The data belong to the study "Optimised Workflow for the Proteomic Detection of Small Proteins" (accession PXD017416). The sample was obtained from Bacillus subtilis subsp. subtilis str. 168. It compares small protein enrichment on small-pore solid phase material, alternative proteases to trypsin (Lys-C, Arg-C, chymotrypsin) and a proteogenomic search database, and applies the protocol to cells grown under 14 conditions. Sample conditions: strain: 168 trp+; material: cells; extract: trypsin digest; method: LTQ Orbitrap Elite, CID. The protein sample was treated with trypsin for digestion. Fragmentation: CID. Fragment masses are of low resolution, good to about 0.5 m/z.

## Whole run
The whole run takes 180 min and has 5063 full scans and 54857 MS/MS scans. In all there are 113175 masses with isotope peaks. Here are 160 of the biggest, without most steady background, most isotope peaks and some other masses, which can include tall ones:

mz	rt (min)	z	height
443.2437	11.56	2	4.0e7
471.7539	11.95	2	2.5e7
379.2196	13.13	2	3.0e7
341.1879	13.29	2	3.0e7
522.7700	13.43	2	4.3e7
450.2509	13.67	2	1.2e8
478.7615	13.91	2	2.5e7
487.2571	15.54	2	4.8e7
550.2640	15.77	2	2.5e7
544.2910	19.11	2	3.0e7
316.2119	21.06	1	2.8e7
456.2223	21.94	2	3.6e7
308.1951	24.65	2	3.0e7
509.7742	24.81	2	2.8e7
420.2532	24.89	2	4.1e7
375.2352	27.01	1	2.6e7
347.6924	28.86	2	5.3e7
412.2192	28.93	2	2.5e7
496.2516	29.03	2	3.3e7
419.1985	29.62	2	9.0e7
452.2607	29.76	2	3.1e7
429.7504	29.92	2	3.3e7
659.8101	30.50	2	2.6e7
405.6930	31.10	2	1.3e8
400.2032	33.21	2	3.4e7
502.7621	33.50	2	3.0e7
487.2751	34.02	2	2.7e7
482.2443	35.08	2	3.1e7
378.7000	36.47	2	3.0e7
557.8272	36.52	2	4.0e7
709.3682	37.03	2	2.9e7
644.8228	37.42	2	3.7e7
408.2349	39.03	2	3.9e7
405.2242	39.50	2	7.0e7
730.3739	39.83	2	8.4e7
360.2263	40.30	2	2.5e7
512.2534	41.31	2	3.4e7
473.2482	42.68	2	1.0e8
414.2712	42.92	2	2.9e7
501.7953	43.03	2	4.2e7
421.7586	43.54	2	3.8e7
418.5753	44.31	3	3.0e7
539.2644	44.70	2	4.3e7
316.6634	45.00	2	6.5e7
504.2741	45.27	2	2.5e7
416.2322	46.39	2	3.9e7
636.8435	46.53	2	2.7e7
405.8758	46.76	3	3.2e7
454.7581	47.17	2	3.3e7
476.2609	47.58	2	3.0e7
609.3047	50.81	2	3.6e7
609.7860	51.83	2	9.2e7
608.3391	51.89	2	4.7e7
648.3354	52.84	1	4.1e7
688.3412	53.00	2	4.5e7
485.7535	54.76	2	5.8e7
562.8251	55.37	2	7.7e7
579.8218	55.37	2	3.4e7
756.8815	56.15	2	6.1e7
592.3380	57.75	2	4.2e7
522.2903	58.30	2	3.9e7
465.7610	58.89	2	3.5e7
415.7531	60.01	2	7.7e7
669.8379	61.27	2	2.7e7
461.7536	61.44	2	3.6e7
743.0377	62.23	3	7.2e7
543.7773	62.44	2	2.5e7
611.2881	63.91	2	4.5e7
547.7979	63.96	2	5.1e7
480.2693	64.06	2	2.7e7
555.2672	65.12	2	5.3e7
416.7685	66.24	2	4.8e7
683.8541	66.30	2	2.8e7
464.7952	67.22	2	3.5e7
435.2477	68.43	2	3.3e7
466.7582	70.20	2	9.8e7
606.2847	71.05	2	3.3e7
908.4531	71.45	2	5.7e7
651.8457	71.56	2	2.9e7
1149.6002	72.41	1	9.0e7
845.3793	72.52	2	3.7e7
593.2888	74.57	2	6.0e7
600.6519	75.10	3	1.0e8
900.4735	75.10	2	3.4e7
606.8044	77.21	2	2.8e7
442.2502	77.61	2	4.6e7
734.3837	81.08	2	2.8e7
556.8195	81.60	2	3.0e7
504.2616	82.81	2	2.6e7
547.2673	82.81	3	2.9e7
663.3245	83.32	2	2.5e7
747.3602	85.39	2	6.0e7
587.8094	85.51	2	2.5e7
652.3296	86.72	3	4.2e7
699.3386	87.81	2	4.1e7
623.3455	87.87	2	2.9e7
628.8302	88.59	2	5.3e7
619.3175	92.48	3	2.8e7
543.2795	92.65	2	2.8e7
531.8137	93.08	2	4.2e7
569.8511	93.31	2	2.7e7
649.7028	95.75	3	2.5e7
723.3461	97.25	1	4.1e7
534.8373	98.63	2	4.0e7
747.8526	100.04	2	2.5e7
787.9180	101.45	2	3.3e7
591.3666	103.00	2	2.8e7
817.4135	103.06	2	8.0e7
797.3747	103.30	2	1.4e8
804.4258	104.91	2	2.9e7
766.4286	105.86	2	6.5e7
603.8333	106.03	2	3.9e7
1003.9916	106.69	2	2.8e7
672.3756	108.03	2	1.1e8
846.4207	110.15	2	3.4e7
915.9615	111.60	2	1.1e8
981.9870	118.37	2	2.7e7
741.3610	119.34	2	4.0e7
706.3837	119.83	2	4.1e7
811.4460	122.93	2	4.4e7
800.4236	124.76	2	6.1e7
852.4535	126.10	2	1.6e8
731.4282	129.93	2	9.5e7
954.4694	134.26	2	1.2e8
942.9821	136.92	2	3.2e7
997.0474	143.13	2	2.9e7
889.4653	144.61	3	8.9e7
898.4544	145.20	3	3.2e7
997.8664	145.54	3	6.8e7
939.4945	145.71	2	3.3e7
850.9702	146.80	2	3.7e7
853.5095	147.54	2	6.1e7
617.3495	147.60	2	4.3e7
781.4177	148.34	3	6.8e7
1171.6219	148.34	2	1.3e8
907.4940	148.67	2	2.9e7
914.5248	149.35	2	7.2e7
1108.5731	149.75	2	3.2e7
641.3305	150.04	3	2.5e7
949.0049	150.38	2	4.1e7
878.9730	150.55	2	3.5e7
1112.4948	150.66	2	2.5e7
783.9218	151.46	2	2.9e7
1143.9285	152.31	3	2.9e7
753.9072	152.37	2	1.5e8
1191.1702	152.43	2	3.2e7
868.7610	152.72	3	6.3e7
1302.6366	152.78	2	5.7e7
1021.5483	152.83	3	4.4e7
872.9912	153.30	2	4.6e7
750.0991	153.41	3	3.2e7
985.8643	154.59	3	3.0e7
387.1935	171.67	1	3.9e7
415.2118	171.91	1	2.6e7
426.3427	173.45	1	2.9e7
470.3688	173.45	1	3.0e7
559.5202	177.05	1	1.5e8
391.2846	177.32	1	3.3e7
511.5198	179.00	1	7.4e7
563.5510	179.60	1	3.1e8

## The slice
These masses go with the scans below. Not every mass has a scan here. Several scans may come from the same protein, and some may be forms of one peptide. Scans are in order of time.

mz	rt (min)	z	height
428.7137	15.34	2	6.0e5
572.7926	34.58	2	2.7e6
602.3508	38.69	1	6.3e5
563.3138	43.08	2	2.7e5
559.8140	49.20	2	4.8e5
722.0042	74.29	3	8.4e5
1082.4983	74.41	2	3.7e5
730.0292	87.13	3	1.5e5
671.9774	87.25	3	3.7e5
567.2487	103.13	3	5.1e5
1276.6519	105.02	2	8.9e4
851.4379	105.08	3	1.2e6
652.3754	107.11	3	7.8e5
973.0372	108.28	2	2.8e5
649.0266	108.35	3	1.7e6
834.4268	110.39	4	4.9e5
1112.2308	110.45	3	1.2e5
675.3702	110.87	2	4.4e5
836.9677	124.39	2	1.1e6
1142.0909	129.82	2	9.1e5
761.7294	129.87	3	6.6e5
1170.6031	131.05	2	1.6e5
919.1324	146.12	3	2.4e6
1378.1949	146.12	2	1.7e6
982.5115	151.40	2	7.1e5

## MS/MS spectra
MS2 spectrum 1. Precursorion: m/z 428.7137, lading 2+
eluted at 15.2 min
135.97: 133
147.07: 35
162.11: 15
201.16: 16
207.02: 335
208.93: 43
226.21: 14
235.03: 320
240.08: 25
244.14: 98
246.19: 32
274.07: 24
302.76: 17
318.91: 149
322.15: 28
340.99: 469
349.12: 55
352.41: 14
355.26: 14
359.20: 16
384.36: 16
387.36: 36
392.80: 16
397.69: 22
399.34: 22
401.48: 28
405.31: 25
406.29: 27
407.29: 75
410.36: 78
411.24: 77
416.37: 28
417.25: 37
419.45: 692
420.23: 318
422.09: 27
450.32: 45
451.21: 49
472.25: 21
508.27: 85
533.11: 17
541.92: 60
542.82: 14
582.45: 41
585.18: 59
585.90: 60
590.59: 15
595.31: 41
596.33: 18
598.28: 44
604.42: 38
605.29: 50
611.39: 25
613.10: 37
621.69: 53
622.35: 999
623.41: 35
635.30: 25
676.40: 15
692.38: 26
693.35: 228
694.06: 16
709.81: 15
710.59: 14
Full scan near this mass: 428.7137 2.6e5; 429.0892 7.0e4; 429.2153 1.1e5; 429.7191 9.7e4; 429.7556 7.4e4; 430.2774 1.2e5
Fragment assignments:
mz,ion
147.07,y1 +K
244.14,y2 +P
407.29,y3 +Y
508.27,y4 +T
622.35,y5 +N
693.35,y6 +A
235.03,b2 +YA
349.12,b3 +N
450.32,b4 +T
605.29,y5-NH3
595.31,b5-H2O
692.38,b6-H2O
207.02,a2
419.45,prec-H2O(2+)
623.41,y5 iso1
Suggested sequence: YANTYPK 99%
Source protein: Sorbitol dehydrogenase (gutB, Q06004)

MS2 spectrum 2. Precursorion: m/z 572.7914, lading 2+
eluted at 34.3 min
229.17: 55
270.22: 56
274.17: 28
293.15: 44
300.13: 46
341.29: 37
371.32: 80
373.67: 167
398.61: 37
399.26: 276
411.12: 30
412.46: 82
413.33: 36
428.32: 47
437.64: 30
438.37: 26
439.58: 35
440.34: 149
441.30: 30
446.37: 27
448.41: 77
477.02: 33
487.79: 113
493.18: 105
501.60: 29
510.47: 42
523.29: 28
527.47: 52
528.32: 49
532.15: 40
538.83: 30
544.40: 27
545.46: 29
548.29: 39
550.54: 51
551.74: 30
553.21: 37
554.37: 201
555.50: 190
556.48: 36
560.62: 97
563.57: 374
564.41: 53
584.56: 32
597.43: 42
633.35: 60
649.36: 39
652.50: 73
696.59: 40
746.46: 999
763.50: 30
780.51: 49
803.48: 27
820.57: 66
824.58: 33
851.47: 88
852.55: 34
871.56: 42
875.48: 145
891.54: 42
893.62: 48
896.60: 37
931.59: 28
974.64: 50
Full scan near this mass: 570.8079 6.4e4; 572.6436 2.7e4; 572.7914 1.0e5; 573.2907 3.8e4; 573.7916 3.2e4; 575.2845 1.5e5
Fragment assignments:
mz,ion
493.18,y4
649.36,y6 +GV
746.46,y7 +P
373.67,y7(2+)
875.48,y8 +E
487.79,y9(2+) +V
270.22,b3 +VAV
399.26,b4 +E
652.50,b7 +PGV
371.32,a4
563.57,prec-H2O(2+)
Suggested sequence: VAVEPGVTC[Carbamidomethyl]GR 99%
Source protein: Sorbitol dehydrogenase (gutB, Q06004)

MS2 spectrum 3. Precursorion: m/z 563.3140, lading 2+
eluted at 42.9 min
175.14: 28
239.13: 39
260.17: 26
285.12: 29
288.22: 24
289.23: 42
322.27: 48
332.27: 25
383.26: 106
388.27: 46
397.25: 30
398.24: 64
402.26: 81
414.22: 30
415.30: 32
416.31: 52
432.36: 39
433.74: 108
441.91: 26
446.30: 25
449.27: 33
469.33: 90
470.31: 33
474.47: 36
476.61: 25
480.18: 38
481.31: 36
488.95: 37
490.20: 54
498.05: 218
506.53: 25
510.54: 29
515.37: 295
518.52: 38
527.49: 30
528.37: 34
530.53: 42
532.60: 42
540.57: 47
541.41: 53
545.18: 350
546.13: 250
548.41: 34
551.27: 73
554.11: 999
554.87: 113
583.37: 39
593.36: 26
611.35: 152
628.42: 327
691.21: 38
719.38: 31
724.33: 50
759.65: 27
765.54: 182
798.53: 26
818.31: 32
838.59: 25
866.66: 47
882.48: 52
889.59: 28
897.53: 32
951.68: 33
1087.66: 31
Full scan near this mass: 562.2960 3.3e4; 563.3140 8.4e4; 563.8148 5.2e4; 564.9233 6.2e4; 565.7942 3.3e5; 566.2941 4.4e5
Fragment assignments:
mz,ion
175.14,y1 +R
288.22,y2 +I
402.26,y3 +N
515.37,y4 +I
628.42,y5 +I
765.54,y6 +H
383.26,y6(2+)
866.66,y7 +T
433.74,y7(2+)
469.33,y8(2+) +A
498.05,y9(2+) +G
260.17,b3 +MGA
611.35,b6 +THI
724.33,b7 +I
838.59,b8 +N
480.18,b5-H2O
593.36,b6-H2O
554.11,prec-H2O(2+)
Suggested sequence: MGATHIINIR 99%
Source protein: Sorbitol dehydrogenase (gutB, Q06004)

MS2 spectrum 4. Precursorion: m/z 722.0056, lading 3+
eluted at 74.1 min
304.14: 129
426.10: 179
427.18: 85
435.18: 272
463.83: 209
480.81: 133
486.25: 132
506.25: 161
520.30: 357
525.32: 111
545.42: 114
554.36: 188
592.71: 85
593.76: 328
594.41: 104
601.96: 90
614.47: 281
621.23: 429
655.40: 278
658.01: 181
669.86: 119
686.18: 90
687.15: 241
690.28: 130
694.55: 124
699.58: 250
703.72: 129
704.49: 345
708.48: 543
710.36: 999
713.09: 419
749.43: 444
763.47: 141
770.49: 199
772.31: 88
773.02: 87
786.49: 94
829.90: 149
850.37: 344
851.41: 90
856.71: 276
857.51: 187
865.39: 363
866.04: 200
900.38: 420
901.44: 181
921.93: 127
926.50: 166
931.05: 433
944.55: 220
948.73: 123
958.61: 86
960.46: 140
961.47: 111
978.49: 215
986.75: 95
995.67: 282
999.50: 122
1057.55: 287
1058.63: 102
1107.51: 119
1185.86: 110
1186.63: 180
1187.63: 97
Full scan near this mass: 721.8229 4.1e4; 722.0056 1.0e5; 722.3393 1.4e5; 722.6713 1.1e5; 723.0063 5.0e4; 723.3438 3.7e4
Fragment assignments:
mz,ion
304.14,y2 +ER
435.18,y3 +M
506.25,y4 +A
621.23,y5 +D
749.43,y6 +Q
850.37,y7 +T
978.49,y8 +Q
1107.51,y9 +E
554.36,y9(2+)
944.55,b8
1057.55,b9 +L
1186.63,b10 +E
593.76,b10(2+)
658.01,b11(2+) +Q
708.48,b12(2+) +T
772.31,b13(2+) +Q
829.90,b14(2+) +D
865.39,b15(2+) +A
931.05,b16(2+) +M
995.67,b17(2+) +E
960.46,y8-H2O
926.50,b8-H2O
520.30,b9-H2O(2+)
763.47,b13-H2O(2+)
921.93,b16-H2O(2+)
851.41,y7 iso1
1058.63,b9 iso1
1187.63,b10 iso1
Suggested sequence: HLVTDQYSLEQTQDAMER 99%
Source protein: Sorbitol dehydrogenase (gutB, Q06004)

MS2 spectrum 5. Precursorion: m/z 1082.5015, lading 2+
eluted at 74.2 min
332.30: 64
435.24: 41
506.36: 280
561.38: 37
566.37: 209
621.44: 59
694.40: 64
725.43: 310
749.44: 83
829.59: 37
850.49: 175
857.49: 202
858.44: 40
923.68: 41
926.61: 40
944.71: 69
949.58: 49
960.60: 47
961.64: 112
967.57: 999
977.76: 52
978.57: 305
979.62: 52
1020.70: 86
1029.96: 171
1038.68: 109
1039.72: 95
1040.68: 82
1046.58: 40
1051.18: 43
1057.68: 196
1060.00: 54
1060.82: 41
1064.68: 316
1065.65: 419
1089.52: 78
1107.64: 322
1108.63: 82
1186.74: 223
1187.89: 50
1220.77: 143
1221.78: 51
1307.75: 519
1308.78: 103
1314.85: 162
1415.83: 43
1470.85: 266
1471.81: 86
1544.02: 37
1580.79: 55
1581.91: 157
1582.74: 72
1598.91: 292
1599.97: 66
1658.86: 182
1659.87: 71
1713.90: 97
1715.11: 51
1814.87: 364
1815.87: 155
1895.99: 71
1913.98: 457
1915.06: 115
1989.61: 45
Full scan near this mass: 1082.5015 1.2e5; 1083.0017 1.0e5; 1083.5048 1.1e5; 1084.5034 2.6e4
The same neutral mass as scan 4, in a different charge state and at about the same time. The peaks in common include scan 4's b10, y3, y4, y5, y6, y7, y8 and y9.
Fragment assignments:
mz,ion
435.24,y3 +MER
506.36,y4 +A
621.44,y5 +D
749.44,y6 +Q
850.49,y7 +T
978.57,y8 +Q
1107.64,y9 +E
1220.77,y10 +L
1307.75,y11 +S
1470.85,y12 +Y
1598.91,y13 +Q
1713.90,y14 +D
1814.87,y15 +T
1913.98,y16 +V
566.37,b5
694.40,b6 +Q
944.71,b8 +YS
1057.68,b9 +L
1186.74,b10 +E
1314.85,b11 +Q
1415.83,b12 +T
1544.02,b13 +Q
1658.86,b14 +D
960.60,y8-H2O
1089.52,y9-H2O
1580.79,y13-H2O
1581.91,y13-NH3
1895.99,y16-H2O
332.30,b3-H2O
926.61,b8-H2O
829.59,a7
857.49,b7 or y14(2+)
979.62,y8 iso1
1108.63,y9 iso1
1187.89,b10 iso1
1221.78,y10 iso1
1308.78,y11 iso1
1471.81,y12 iso1
1582.74,y13-NH3 iso1
1599.97,y13 iso1
1659.87,b14 iso1
1815.87,y15 iso1
1915.06,y16 iso1
Suggested sequence: HLVTDQYSLEQTQDAMER 99%
Source protein: Sorbitol dehydrogenase (gutB, Q06004)

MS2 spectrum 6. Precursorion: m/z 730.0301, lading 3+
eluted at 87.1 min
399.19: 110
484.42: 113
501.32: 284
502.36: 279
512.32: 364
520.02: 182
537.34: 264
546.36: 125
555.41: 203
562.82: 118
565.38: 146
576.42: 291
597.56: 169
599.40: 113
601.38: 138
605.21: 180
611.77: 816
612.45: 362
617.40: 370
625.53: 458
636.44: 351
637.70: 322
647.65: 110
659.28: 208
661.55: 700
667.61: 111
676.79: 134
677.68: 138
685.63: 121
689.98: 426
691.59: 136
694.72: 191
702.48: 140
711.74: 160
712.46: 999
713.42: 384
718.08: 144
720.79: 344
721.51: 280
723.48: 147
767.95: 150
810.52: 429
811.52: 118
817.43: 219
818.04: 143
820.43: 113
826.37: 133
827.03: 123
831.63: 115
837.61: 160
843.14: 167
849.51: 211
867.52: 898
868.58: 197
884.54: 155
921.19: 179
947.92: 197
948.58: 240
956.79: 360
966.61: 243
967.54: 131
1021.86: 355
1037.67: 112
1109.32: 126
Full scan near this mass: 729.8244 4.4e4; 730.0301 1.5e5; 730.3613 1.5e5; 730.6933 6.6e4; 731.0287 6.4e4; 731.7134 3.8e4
Fragment assignments:
mz,ion
537.34,y4
636.44,y5 +V
723.48,y6 +S
810.52,y7 +S
867.52,y8 +G
966.61,y9 +V
1037.67,y10 +A
576.42,b11(2+)
661.55,b13(2+) +AV
689.98,b14(2+) +G
1021.86,b20(2+)
849.51,y8-H2O
611.77,b12(2+) or y12(2+)
811.52,y7 iso1
868.58,y8 iso1
Suggested sequence: ILGHEC[Carbamidomethyl]AGEIAAVGSSVDQFK 99%
Source protein: Sorbitol dehydrogenase (gutB, Q06004)

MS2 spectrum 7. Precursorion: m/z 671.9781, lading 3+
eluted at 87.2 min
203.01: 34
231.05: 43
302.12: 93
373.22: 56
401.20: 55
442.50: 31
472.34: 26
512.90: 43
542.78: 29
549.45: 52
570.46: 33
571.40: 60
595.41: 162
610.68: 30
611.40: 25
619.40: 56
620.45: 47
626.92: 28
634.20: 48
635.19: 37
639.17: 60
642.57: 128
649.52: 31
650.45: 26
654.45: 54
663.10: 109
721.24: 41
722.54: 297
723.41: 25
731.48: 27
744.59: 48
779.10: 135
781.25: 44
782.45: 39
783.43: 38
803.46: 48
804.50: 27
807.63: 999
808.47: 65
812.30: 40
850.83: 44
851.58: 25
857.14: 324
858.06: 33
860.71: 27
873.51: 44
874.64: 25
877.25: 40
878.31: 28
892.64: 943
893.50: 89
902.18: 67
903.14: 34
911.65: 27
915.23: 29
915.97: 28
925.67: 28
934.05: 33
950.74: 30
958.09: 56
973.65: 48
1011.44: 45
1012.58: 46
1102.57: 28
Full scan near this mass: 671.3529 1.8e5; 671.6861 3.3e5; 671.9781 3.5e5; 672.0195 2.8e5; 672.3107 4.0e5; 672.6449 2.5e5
Fragment assignments:
mz,ion
611.40,y5
570.46,y9(2+)
642.57,y11(2+) +GS
722.54,y12(2+) +C[Carbamidomethyl]
779.10,y13(2+) +I
807.63,y14(2+) +G
857.14,y15(2+) +V
892.64,y16(2+) +A
595.41,y16(3+)
958.09,y17(2+) +M
231.05,b2 +VM
302.12,b3 +A
401.20,b4 +V
571.40,b6 +GI
731.48,b7 +C[Carbamidomethyl]
203.01,a2
Suggested sequence: VMAVGIC[Carbamidomethyl]GSDLHYYTN[Deamidated]GR 90%
Source protein: Sorbitol dehydrogenase (gutB, Q06004)

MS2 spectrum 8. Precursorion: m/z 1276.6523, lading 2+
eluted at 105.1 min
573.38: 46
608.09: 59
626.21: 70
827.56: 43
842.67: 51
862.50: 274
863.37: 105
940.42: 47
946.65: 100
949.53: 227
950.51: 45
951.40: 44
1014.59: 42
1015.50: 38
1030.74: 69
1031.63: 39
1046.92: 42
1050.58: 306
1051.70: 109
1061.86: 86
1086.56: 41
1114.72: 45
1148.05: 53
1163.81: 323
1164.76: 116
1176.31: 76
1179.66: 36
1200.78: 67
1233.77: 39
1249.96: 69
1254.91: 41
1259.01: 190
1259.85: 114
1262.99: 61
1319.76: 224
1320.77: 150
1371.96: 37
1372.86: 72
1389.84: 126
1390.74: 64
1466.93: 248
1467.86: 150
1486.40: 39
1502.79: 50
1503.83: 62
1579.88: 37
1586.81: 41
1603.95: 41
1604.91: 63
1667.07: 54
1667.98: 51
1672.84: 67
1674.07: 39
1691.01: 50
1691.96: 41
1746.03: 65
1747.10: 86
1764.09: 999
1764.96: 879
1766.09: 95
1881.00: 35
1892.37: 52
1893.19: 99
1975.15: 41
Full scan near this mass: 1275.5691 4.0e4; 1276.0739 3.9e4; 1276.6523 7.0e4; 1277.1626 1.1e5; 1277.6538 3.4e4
Fragment assignments:
mz,ion
862.50,y7
949.53,y8 +S
1050.58,y9 +T
1163.81,y10 +I
1319.76,y12 +GV
1466.93,y13 +F
1579.88,y14 +L
1667.07,y15 +S
1764.09,y16 +P
946.65,y17(2+) +K
1061.86,y19(2+) +TE
1176.31,y22(2+) +GTA
1086.56,b11
1233.77,b12 +F
1389.84,b14 +GV
1502.79,b15 +I
1603.95,b16 +T
1691.01,b17 +S
1746.03,y16-H2O
1372.86,b14-NH3
1586.81,b16-NH3
863.37,y7 iso1
950.51,y8 iso1
1051.70,y9 iso1
1164.76,y10 iso1
1320.77,y12 iso1
1390.74,b14 iso1
1467.86,y13 iso1
1667.98,y15 iso1
1691.96,b17 iso1
1764.96,y16 iso1
Suggested sequence: NSGTATEKPSLFGVITSPSVQFER 99%
Source protein: Membrane protein YknW (yknW, O31709)

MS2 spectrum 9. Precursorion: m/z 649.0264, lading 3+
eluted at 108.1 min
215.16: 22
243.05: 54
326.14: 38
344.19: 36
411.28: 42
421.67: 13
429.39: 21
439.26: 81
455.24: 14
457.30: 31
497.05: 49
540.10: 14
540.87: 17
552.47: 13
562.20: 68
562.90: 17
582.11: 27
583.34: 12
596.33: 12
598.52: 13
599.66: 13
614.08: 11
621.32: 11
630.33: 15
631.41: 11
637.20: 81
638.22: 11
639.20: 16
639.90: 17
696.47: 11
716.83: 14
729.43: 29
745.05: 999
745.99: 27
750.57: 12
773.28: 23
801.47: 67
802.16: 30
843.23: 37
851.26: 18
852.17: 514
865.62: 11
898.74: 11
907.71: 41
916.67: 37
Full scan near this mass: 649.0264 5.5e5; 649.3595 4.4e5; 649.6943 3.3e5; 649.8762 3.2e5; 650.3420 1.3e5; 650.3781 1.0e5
Fragment assignments:
mz,ion
745.05,y13(2+)
497.05,y13(3+)
801.47,y14(2+) +L
852.17,y15(2+) +T
916.67,y16(2+) +E
243.05,b2 +IE
344.19,b3 +T
457.30,b4 +L
326.14,b3-H2O
439.26,b4-H2O
215.16,a2
Suggested sequence: IETLPVPDINHDEVLIK 99%
Source protein: Sorbitol dehydrogenase (gutB, Q06004)

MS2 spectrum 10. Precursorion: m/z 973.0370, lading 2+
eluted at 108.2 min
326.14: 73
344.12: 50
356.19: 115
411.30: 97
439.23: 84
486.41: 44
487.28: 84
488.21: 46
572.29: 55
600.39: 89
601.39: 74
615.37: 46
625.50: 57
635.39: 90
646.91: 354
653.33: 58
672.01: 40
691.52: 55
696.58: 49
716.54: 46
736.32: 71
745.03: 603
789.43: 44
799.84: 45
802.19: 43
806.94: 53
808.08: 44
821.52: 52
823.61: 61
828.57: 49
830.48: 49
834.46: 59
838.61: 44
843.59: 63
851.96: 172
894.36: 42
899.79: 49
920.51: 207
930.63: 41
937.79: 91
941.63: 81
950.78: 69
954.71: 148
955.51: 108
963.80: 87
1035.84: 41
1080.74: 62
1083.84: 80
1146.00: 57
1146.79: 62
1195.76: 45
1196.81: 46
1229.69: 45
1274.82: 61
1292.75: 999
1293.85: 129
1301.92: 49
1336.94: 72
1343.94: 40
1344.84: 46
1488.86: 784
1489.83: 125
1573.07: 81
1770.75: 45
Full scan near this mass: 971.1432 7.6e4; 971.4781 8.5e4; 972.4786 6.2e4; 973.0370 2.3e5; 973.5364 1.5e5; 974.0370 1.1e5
Same neutral mass as scan 9, in a different charge state and at about the same time. Recurring here: that scan's b3, y13(2+) and y15(2+).
Fragment assignments:
mz,ion
716.54,y6
1080.74,y9 +INH
1195.76,y10 +D
1292.75,y11 +P
646.91,y11(2+)
696.58,y12(2+) +V
1488.86,y13 +P
745.03,y13(2+)
851.96,y15(2+) +TL
344.12,b3 +IET
653.33,b6 +LPV
1229.69,b11
1344.84,b12 +D
1573.07,b14 +EV
356.19,y3-NH3
1274.82,y11-H2O
326.14,b3-H2O
439.23,b4-H2O
635.39,b6-H2O
625.50,a6
963.80,prec-H2O(2+)
1293.85,y11 iso1
1489.83,y13 iso1
Suggested sequence: IETLPVPDINHDEVLIK 99%
Source protein: Sorbitol dehydrogenase (gutB, Q06004)

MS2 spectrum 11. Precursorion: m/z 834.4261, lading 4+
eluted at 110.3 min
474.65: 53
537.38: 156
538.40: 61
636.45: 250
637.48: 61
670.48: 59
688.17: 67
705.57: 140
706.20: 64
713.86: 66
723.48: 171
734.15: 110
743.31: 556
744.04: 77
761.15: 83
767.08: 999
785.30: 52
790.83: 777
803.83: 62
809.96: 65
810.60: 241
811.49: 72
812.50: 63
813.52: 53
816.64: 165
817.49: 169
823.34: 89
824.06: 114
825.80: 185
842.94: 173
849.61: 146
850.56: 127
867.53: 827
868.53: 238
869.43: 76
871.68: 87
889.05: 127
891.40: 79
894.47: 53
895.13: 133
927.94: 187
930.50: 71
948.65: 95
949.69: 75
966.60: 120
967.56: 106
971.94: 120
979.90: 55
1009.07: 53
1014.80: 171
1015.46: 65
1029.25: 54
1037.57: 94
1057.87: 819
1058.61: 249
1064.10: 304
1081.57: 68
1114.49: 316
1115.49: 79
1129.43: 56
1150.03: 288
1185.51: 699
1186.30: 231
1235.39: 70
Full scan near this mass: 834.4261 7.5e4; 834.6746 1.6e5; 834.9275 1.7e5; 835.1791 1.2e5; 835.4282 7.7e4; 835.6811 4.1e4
Against scan 6, the neutral mass is about 1146.61 Da heavier. Shared peaks include scan 6's y4, y5, y6, y7, y8, y9 and y10. Moved by the same mass, divided by the ion's charge: that scan's b11(2+) to 1150.03 (b21(2+) here).
Fragment assignments:
mz,ion
537.38,y4
636.45,y5 +V
723.48,y6 +S
810.60,y7 +S
867.53,y8 +G
966.60,y9 +V
1037.57,y10 +A
1057.87,b19(2+)
1114.49,b20(2+) +I
743.31,b20(3+)
1150.03,b21(2+) +A
767.08,b21(3+)
1185.51,b22(2+) +A
790.83,b22(3+)
871.68,b25(3+) +VGS
1014.80,b29(3+)
948.65,y9-H2O
538.40,y4 iso1
637.48,y5 iso1
811.49,y7 iso1
868.53,y8 iso1
Suggested sequence: IGNYVVEKPFILGHEC[Carbamidomethyl]AGEIAAVGSSVDQFK 90%
Source protein: Sorbitol dehydrogenase (gutB, Q06004)

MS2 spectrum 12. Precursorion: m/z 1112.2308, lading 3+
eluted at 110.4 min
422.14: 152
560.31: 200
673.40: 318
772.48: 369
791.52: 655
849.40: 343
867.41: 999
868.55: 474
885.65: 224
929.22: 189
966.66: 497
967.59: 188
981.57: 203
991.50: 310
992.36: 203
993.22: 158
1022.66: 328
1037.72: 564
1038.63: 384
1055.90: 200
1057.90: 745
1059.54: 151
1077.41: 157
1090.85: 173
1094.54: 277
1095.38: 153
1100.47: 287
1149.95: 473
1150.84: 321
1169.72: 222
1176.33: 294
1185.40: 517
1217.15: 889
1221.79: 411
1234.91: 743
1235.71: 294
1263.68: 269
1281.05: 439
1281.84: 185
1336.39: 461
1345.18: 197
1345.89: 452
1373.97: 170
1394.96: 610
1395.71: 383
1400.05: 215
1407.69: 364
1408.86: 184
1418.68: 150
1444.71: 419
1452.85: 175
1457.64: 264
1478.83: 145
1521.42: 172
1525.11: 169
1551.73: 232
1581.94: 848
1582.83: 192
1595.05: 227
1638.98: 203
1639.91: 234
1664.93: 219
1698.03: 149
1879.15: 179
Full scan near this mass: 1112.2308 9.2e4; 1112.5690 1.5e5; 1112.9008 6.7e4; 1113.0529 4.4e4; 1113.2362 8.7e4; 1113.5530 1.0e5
The same neutral mass as scan 11, in a different charge state and at about the same time. Shared peaks include that scan's b19(2+), b21(2+), b22(2+), y8, y9 and y10.
Fragment assignments:
mz,ion
422.14,y3 +QFK
867.41,y8
966.66,y9 +V
1037.72,y10 +A
1221.79,y12 +IA
1407.69,y14 +GE
1478.83,y15 +A
1638.98,y16 +C[Carbamidomethyl]
981.57,y19(2+) +GHE
1094.54,y21(2+) +IL
1281.05,y24(2+) +KPF
1345.18,y25(2+) +E
1394.96,y26(2+) +V
1444.71,y27(2+) +V
1055.90,y29(3+) +NY
1373.97,b12
849.40,b15(2+) +GHE
929.22,b16(2+) +C[Carbamidomethyl]
1057.90,b19(2+) +AGE
1149.95,b21(2+) +IA
1185.40,b22(2+) +A
1234.91,b23(2+) +V
1400.05,b27(2+)
1457.64,b28(2+) +D
1521.42,b29(2+) +Q
1595.05,b30(2+) +F
885.65,b8-H2O
1176.33,b22-H2O(2+)
868.55,y8 iso1
967.59,y9 iso1
1038.63,y10 iso1
1408.86,y14 iso1
1639.91,y16 iso1
Suggested sequence: IGNYVVEKPFILGHEC[Carbamidomethyl]AGEIAAVGSSVDQFK 99%
Source protein: Sorbitol dehydrogenase (gutB, Q06004)

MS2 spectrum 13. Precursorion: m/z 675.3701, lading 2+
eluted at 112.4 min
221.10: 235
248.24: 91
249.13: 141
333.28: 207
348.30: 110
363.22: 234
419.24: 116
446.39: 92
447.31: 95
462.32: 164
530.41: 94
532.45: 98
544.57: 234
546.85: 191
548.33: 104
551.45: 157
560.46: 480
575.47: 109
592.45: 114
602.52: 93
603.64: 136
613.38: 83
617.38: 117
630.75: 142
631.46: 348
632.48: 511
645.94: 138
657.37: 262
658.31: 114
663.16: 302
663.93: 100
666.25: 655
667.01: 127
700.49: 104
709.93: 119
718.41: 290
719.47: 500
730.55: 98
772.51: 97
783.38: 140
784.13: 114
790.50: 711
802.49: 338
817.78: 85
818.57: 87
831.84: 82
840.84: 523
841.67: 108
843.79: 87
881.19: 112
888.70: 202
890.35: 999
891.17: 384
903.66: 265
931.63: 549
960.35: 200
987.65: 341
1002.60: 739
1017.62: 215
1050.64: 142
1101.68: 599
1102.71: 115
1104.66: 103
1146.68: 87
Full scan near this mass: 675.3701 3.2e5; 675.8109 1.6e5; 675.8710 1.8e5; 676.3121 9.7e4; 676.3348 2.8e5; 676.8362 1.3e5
Fragment assignments:
mz,ion
248.24,y2 +TK
363.22,y3 +D
462.32,y4 +V
575.47,y5 +I
632.48,y6 +G
719.47,y7 +S
790.50,y8 +A
903.66,y9 +L
1050.64,y10 +F
447.31,b4
560.46,b5 +L
631.46,b6 +A
718.41,b7 +S
888.70,b9 +GI
987.65,b10 +V
772.51,y8-H2O
613.38,b6-H2O
700.49,b7-H2O
419.24,a4
532.45,a5
666.25,prec-H2O(2+)
Suggested sequence: GIEFLASGIVDTK 99%
Source protein: Sorbitol dehydrogenase (gutB, Q06004)

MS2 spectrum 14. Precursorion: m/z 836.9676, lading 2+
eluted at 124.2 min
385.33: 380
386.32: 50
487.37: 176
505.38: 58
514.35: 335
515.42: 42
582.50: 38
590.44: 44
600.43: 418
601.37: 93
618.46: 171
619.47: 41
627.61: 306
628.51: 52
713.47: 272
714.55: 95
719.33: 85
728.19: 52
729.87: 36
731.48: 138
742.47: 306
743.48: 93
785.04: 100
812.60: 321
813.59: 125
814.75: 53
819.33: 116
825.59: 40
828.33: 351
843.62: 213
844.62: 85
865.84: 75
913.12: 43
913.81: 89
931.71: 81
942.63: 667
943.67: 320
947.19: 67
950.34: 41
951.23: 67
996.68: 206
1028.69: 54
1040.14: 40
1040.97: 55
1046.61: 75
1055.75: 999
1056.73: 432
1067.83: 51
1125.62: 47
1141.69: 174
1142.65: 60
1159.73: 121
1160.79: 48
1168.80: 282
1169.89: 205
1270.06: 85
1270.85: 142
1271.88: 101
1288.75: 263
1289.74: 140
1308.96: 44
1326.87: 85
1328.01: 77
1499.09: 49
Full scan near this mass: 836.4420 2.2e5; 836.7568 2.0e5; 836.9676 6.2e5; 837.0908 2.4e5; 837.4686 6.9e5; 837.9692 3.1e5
Fragment assignments:
mz,ion
385.33,y3 +PLR
514.35,y4 +E
627.61,y5 +L
742.47,y6 +D
843.62,y7 +T
942.63,y8 +V
1055.75,y9 +I
1168.80,y10 +I
1326.87,y12 +GT
728.19,y14(2+) +GA
505.38,b6
618.46,b7 +I
731.48,b8 +I
931.71,b10 +VT
1046.61,b11 +D
1159.73,b12 +L
1288.75,b13 +E
1499.09,b15 +PL
825.59,y7-H2O
1308.96,y12-H2O
487.37,b6-H2O
600.43,b7-H2O
713.47,b8-H2O
812.60,b9-H2O
1028.69,b11-H2O
1141.69,b12-H2O
1270.85,b13-H2O
590.44,a7
828.33,prec-H2O(2+)
515.42,y4 iso1
601.37,b7-H2O iso1
619.47,b7 iso1
628.51,y5 iso1
714.55,b8-H2O iso1
743.48,y6 iso1
813.59,b9-H2O iso1
844.62,y7 iso1
943.67,y8 iso1
1056.73,y9 iso1
1142.65,b12-H2O iso1
1160.79,b12 iso1
1169.89,y10 iso1
1271.88,b13-H2O iso1
1289.74,b13 iso1
1328.01,y12 iso1
Suggested sequence: AFGAGTIIVTDLEPLR 99%
Source protein: Sorbitol dehydrogenase (gutB, Q06004)

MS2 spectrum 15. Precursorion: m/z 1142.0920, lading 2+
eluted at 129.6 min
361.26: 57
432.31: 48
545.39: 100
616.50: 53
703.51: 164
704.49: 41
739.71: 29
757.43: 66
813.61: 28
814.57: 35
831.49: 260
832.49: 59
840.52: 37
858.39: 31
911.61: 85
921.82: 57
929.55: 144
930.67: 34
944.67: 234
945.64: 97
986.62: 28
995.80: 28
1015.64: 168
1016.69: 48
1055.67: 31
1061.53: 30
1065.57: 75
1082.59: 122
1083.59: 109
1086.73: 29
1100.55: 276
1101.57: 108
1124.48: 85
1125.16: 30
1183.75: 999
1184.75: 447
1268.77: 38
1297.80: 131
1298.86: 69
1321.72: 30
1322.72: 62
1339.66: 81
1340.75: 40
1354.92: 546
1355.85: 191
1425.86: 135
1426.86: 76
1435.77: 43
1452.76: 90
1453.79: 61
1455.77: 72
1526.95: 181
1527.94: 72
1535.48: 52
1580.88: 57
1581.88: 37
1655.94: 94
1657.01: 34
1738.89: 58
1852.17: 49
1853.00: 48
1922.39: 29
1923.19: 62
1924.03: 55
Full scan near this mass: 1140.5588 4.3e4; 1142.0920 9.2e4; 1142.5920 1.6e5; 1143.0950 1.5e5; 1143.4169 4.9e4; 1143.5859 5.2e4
Fragment assignments:
mz,ion
361.26,y3 +SVR
432.31,y4 +A
545.39,y5 +L
616.50,y6 +A
703.51,y7 +S
831.49,y8 +Q
944.67,y9 +L
1015.64,y10 +A
1086.73,y11 +A
1183.75,y12 +P
1297.80,y13 +N
1354.92,y14 +G
1425.86,y15 +A
1526.95,y16 +T
1655.94,y17 +E
757.43,b7
858.39,b8 +T
929.55,b9 +A
986.62,b10 +G
1100.55,b11 +N
1268.77,b13 +PA
1339.66,b14 +A
1452.76,b15 +L
1580.88,b16 +Q
1738.89,b18 +SA
1852.17,b19 +L
1923.19,b20 +A
813.61,y8-H2O
814.57,y8-NH3
840.52,b8-H2O
911.61,b9-H2O
1082.59,b11-H2O
1321.72,b14-H2O
1322.72,b14-NH3
1435.77,b15-NH3
704.49,y7 iso1
832.49,y8 iso1
930.67,b9 iso1
945.64,y9 iso1
1016.69,y10 iso1
1101.57,b11 iso1
1184.75,y12 iso1
1298.86,y13 iso1
1340.75,b14 iso1
1355.85,y14 iso1
1426.86,y15 iso1
1453.79,b15 iso1
1527.94,y16 iso1
1581.88,b16 iso1
1657.01,y17 iso1
1853.00,b19 iso1
1924.03,b20 iso1
Suggested sequence: GVDVAWETAGNPAALQSALASVR 99%
Source protein: Sorbitol dehydrogenase (gutB, Q06004)

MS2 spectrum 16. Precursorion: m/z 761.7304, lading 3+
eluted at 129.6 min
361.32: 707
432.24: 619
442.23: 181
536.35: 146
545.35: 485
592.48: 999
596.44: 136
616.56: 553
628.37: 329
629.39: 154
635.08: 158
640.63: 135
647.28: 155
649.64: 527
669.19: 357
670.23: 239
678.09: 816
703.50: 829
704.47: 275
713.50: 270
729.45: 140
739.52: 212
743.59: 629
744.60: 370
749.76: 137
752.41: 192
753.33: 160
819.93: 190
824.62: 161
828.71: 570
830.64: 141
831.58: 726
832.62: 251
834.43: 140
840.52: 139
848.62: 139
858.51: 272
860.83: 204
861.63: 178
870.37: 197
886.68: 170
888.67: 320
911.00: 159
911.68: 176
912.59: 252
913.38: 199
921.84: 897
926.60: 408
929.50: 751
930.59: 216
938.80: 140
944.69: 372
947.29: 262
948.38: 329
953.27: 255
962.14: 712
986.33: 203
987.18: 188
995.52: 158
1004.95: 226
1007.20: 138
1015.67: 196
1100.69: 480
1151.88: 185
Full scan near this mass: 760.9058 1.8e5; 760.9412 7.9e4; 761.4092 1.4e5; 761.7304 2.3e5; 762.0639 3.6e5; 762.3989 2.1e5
Same neutral mass as scan 15, at another charge and at about the same time. Recurring here: that scan's y3, y4, y5, y6, y7, y8, y9 and y10.
Fragment assignments:
mz,ion
361.32,y3 +SVR
432.24,y4 +A
545.35,y5 +L
616.56,y6 +A
703.50,y7 +S
831.58,y8 +Q
944.69,y9 +L
1015.67,y10 +A
592.48,y12(2+) +PA
649.64,y13(2+) +N
678.09,y14(2+) +G
713.50,y15(2+) +A
828.71,y17(2+) +ET
921.84,y18(2+) +W
442.23,b5
628.37,b6 +W
858.51,b8 +ET
929.50,b9 +A
1100.69,b11 +GN
635.08,b13(2+) +PA
834.43,b17(2+)
926.60,b19(2+) +AL
962.14,b20(2+) +A
640.63,y13-H2O(2+)
739.52,b7-H2O
840.52,b8-H2O
953.27,b20-H2O(2+)
729.45,a7
629.39,b6 iso1
704.47,y7 iso1
832.62,y8 iso1
930.59,b9 iso1
Suggested sequence: GVDVAWETAGNPAALQSALASVR 99%
Source protein: Sorbitol dehydrogenase (gutB, Q06004)

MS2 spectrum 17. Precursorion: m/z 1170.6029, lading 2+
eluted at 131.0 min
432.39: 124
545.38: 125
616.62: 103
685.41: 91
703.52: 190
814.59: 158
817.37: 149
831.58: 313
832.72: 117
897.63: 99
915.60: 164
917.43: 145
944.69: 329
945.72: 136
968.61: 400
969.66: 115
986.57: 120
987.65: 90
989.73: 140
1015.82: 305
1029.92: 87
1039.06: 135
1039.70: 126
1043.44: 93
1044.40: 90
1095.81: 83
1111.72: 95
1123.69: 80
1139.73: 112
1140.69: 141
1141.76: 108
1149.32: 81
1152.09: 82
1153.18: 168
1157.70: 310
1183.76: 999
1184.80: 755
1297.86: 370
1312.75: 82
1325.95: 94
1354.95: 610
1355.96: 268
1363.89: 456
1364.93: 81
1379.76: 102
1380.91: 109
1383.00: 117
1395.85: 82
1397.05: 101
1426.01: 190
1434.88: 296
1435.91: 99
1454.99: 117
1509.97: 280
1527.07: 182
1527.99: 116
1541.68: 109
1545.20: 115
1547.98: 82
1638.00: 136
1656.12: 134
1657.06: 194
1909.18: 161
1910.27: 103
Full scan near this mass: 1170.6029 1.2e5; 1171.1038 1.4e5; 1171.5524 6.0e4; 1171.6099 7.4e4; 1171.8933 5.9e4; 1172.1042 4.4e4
Relative to scan 15, the neutral mass is about 57.02 Da heavier. The peaks in common include that scan's y9, y10, y12, y13, y14, y15, y16 and y17. Shifted by that mass: that scan's b7 to 814.59, b8 to 915.60, b9 to 986.57, b11 to 1157.70, b16 to 1638.00.
Fragment assignments:
mz,ion
432.39,y4
545.38,y5 +L
616.62,y6 +A
703.52,y7 +S
831.58,y8 +Q
944.69,y9 +L
1015.82,y10 +A
1183.76,y12 +PA
1297.86,y13 +N
1354.95,y14 +G
1426.01,y15 +A
1527.07,y16 +T
1656.12,y17 +E
685.41,b6
814.59,b7 +E
915.60,b8 +T
986.57,b9 +A
1157.70,b11 +GN
1638.00,b16
1909.18,b19 +SAL
897.63,b8-H2O
968.61,b9-H2O
1139.73,b11-H2O
1140.69,b11-NH3
1379.76,b14-NH3
1509.97,b15 or y16-NH3
832.72,y8 iso1
945.72,y9 iso1
969.66,b9-H2O iso1
987.65,b9 iso1
1141.76,b11-NH3 iso1
1184.80,y12 iso1
1355.96,y14 iso1
1380.91,b14-NH3 iso1
1527.99,y16 iso1
1910.27,b19 iso1
Suggested sequence: [Carbamidomethyl]-GVDVAWETAGNPAALQSALASVR 60%
Source protein: Sorbitol dehydrogenase (gutB, Q06004), if the peptide is right

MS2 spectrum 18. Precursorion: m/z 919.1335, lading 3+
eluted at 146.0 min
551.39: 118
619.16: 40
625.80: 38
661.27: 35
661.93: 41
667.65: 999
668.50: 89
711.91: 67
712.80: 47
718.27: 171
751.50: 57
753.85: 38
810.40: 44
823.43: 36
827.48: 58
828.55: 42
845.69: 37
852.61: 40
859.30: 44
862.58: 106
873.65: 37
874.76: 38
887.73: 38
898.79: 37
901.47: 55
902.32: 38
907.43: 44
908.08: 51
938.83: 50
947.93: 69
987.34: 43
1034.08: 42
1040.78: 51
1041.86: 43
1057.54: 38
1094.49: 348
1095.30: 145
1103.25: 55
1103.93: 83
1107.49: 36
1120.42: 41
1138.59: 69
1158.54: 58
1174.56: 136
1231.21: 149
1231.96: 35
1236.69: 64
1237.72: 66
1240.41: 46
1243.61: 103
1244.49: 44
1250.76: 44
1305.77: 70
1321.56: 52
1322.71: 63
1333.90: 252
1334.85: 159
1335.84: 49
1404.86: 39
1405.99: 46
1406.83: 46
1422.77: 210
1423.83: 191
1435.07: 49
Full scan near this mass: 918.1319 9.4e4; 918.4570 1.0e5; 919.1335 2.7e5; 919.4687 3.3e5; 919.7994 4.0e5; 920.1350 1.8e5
Fragment assignments:
mz,ion
1040.78,y9
1236.69,y11 +PV
1333.90,y12 +P
667.65,y12(2+)
718.27,y13(2+) +T
862.58,b7
1250.76,b10 +QFL
1422.77,b12 +AT
551.39,y4 or b4
1094.49,b20-H2O(2+) or y20-H2O(2+)
1174.56,y21-H2O(2+) or y21-NH3(2+)
1041.86,y9 iso1
1334.85,y12 iso1
1423.83,b12 iso1
Suggested sequence: YNLC[Carbamidomethyl]PDVQFLATPPVDGAFVQYIK 90%
Source protein: Sorbitol dehydrogenase (gutB, Q06004)

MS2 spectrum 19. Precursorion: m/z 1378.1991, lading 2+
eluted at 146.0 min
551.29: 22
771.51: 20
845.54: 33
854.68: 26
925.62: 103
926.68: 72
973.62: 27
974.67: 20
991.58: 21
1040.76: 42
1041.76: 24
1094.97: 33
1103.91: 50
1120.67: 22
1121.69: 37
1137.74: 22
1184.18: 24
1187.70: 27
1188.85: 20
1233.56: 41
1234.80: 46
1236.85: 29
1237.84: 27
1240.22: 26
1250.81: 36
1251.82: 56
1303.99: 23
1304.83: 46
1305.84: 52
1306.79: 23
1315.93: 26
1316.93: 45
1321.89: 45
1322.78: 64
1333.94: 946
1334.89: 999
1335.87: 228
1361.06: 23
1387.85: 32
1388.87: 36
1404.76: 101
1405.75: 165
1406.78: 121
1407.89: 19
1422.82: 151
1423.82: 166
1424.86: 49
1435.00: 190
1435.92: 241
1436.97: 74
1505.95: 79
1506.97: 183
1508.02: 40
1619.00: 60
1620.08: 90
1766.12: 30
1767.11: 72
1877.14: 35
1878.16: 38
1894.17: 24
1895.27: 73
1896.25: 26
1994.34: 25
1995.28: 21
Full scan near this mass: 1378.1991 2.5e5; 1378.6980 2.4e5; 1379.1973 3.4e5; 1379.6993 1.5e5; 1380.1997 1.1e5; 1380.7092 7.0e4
The same neutral mass as scan 18, at another charge and at about the same time. Shared peaks include scan 18's b10, b12, y9, y11 and y12.
Fragment assignments:
mz,ion
925.62,y8
1040.76,y9 +D
1236.85,y11 +PV
1333.94,y12 +P
1435.00,y13 +T
1505.95,y14 +A
1619.00,y15 +L
1766.12,y16 +F
1894.17,y17 +Q
551.29,b4
1137.74,b9
1250.81,b10 +L
1321.89,b11 +A
1422.82,b12 +T
1121.69,y10-H2O
1315.93,y12-H2O
1877.14,y17-NH3
845.54,b7-NH3
973.62,b8-NH3
1120.67,b9-NH3
1233.56,b10-NH3
1304.83,b11-NH3
1404.76,b12-H2O
1405.75,b12-NH3
926.68,y8 iso1
974.67,b8-NH3 iso1
1041.76,y9 iso1
1237.84,y11 iso1
1406.78,b12-NH3 iso1
1423.82,b12 iso1
1878.16,y17-NH3 iso1
Suggested sequence: YNLC[Carbamidomethyl]PDVQFLATPPVDGAFVQYIK 90%
Source protein: Sorbitol dehydrogenase (gutB, Q06004)

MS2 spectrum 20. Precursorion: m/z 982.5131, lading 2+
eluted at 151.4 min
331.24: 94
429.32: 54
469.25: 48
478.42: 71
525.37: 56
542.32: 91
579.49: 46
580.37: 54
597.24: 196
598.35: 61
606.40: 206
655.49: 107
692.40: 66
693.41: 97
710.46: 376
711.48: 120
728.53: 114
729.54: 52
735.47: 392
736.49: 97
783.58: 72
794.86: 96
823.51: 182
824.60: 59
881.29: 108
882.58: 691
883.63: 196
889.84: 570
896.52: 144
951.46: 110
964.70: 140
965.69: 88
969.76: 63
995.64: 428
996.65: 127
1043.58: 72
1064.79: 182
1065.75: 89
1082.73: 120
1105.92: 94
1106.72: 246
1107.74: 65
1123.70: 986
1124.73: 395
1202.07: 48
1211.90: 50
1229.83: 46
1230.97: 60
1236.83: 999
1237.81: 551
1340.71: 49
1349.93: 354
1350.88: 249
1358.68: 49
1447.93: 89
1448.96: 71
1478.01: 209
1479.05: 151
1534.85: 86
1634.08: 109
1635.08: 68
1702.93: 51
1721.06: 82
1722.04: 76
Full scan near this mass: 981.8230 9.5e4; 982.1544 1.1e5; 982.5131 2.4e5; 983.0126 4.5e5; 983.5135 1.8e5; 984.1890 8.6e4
Fragment assignments:
mz,ion
331.24,y3 +SPK
478.42,y4 +F
606.40,y5 +Q
735.47,y6 +E
882.58,y7 +F
995.64,y8 +L
1123.70,y9 +Q
1236.83,y10 +I
1349.93,y11 +I
1478.01,y12 +Q
889.84,y15(2+) +N[Deamidated]GQ
728.53,b7
969.76,b9 +IQ
1082.73,b10 +L
1229.83,b11 +F
1358.68,b12 +E
1634.08,b14 +QF
1721.06,b15 +S
1106.72,y9-NH3
469.25,b5-H2O
710.46,b7-H2O
823.51,b8-H2O
1064.79,b10-H2O
1211.90,b11-H2O
1340.71,b12-H2O
1702.93,b15-H2O
729.54,b7 iso1
736.49,y6 iso1
883.63,y7 iso1
996.65,y8 iso1
1065.75,b10-H2O iso1
1107.74,y9-NH3 iso1
1124.73,y9 iso1
1237.81,y10 iso1
1350.88,y11 iso1
1479.05,y12 iso1
1635.08,b14 iso1
1722.04,b15 iso1
Suggested sequence: SVN[Deamidated]GQQIIQLFEQFSPK 85%; SVNGQ[Deamidated]QIIQLFEQFSPK 5%
Localization is not certain.
Source protein: GTP cyclohydrolase 1 type 2 homolog (yqfO, P54472)

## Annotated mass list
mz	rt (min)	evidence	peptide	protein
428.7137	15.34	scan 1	YANTYPK	gutB
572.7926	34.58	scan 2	VAVEPGVTC[Carbamidomethyl]GR	gutB
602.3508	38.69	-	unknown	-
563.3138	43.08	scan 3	MGATHIINIR	gutB
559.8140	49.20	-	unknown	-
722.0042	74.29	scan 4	HLVTDQYSLEQTQDAMER	gutB
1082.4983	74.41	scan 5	HLVTDQYSLEQTQDAMER	gutB
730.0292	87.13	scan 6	ILGHEC[Carbamidomethyl]AGEIAAVGSSVDQFK	gutB
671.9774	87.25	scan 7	VMAVGIC[Carbamidomethyl]GSDLHYYTN[Deamidated]GR	gutB
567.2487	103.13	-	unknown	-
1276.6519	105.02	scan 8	NSGTATEKPSLFGVITSPSVQFER	yknW
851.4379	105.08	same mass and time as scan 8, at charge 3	NSGTATEKPSLFGVITSPSVQFER	yknW
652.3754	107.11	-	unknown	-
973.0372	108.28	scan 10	IETLPVPDINHDEVLIK	gutB
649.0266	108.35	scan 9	IETLPVPDINHDEVLIK	gutB
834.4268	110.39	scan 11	IGNYVVEKPFILGHEC[Carbamidomethyl]AGEIAAVGSSVDQFK	gutB
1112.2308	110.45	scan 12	IGNYVVEKPFILGHEC[Carbamidomethyl]AGEIAAVGSSVDQFK	gutB
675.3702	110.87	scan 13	GIEFLASGIVDTK	gutB
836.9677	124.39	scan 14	AFGAGTIIVTDLEPLR	gutB
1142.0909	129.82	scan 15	GVDVAWETAGNPAALQSALASVR	gutB
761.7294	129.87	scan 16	GVDVAWETAGNPAALQSALASVR	gutB
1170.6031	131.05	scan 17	[Carbamidomethyl]-GVDVAWETAGNPAALQSALASVR (uncertain)	gutB, if the peptide is right
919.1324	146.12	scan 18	YNLC[Carbamidomethyl]PDVQFLATPPVDGAFVQYIK	gutB
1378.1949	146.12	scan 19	YNLC[Carbamidomethyl]PDVQFLATPPVDGAFVQYIK	gutB
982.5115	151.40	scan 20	SVN[Deamidated]GQQIIQLFEQFSPK (site uncertain)	yqfO

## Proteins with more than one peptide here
- Scans 1, 2, 3, 4, 5, 6, 7, 9, 10, 11, 12, 13, 14, 15, 16, 18 and 19: 12 peptides of Sorbitol dehydrogenase (gutB, Q06004). These scans cover residues 22-87, 92-102, 111-134, 194-209, 216-225, 241-263 and 299-336 of its 353 residues. Scan 17 may belong here too.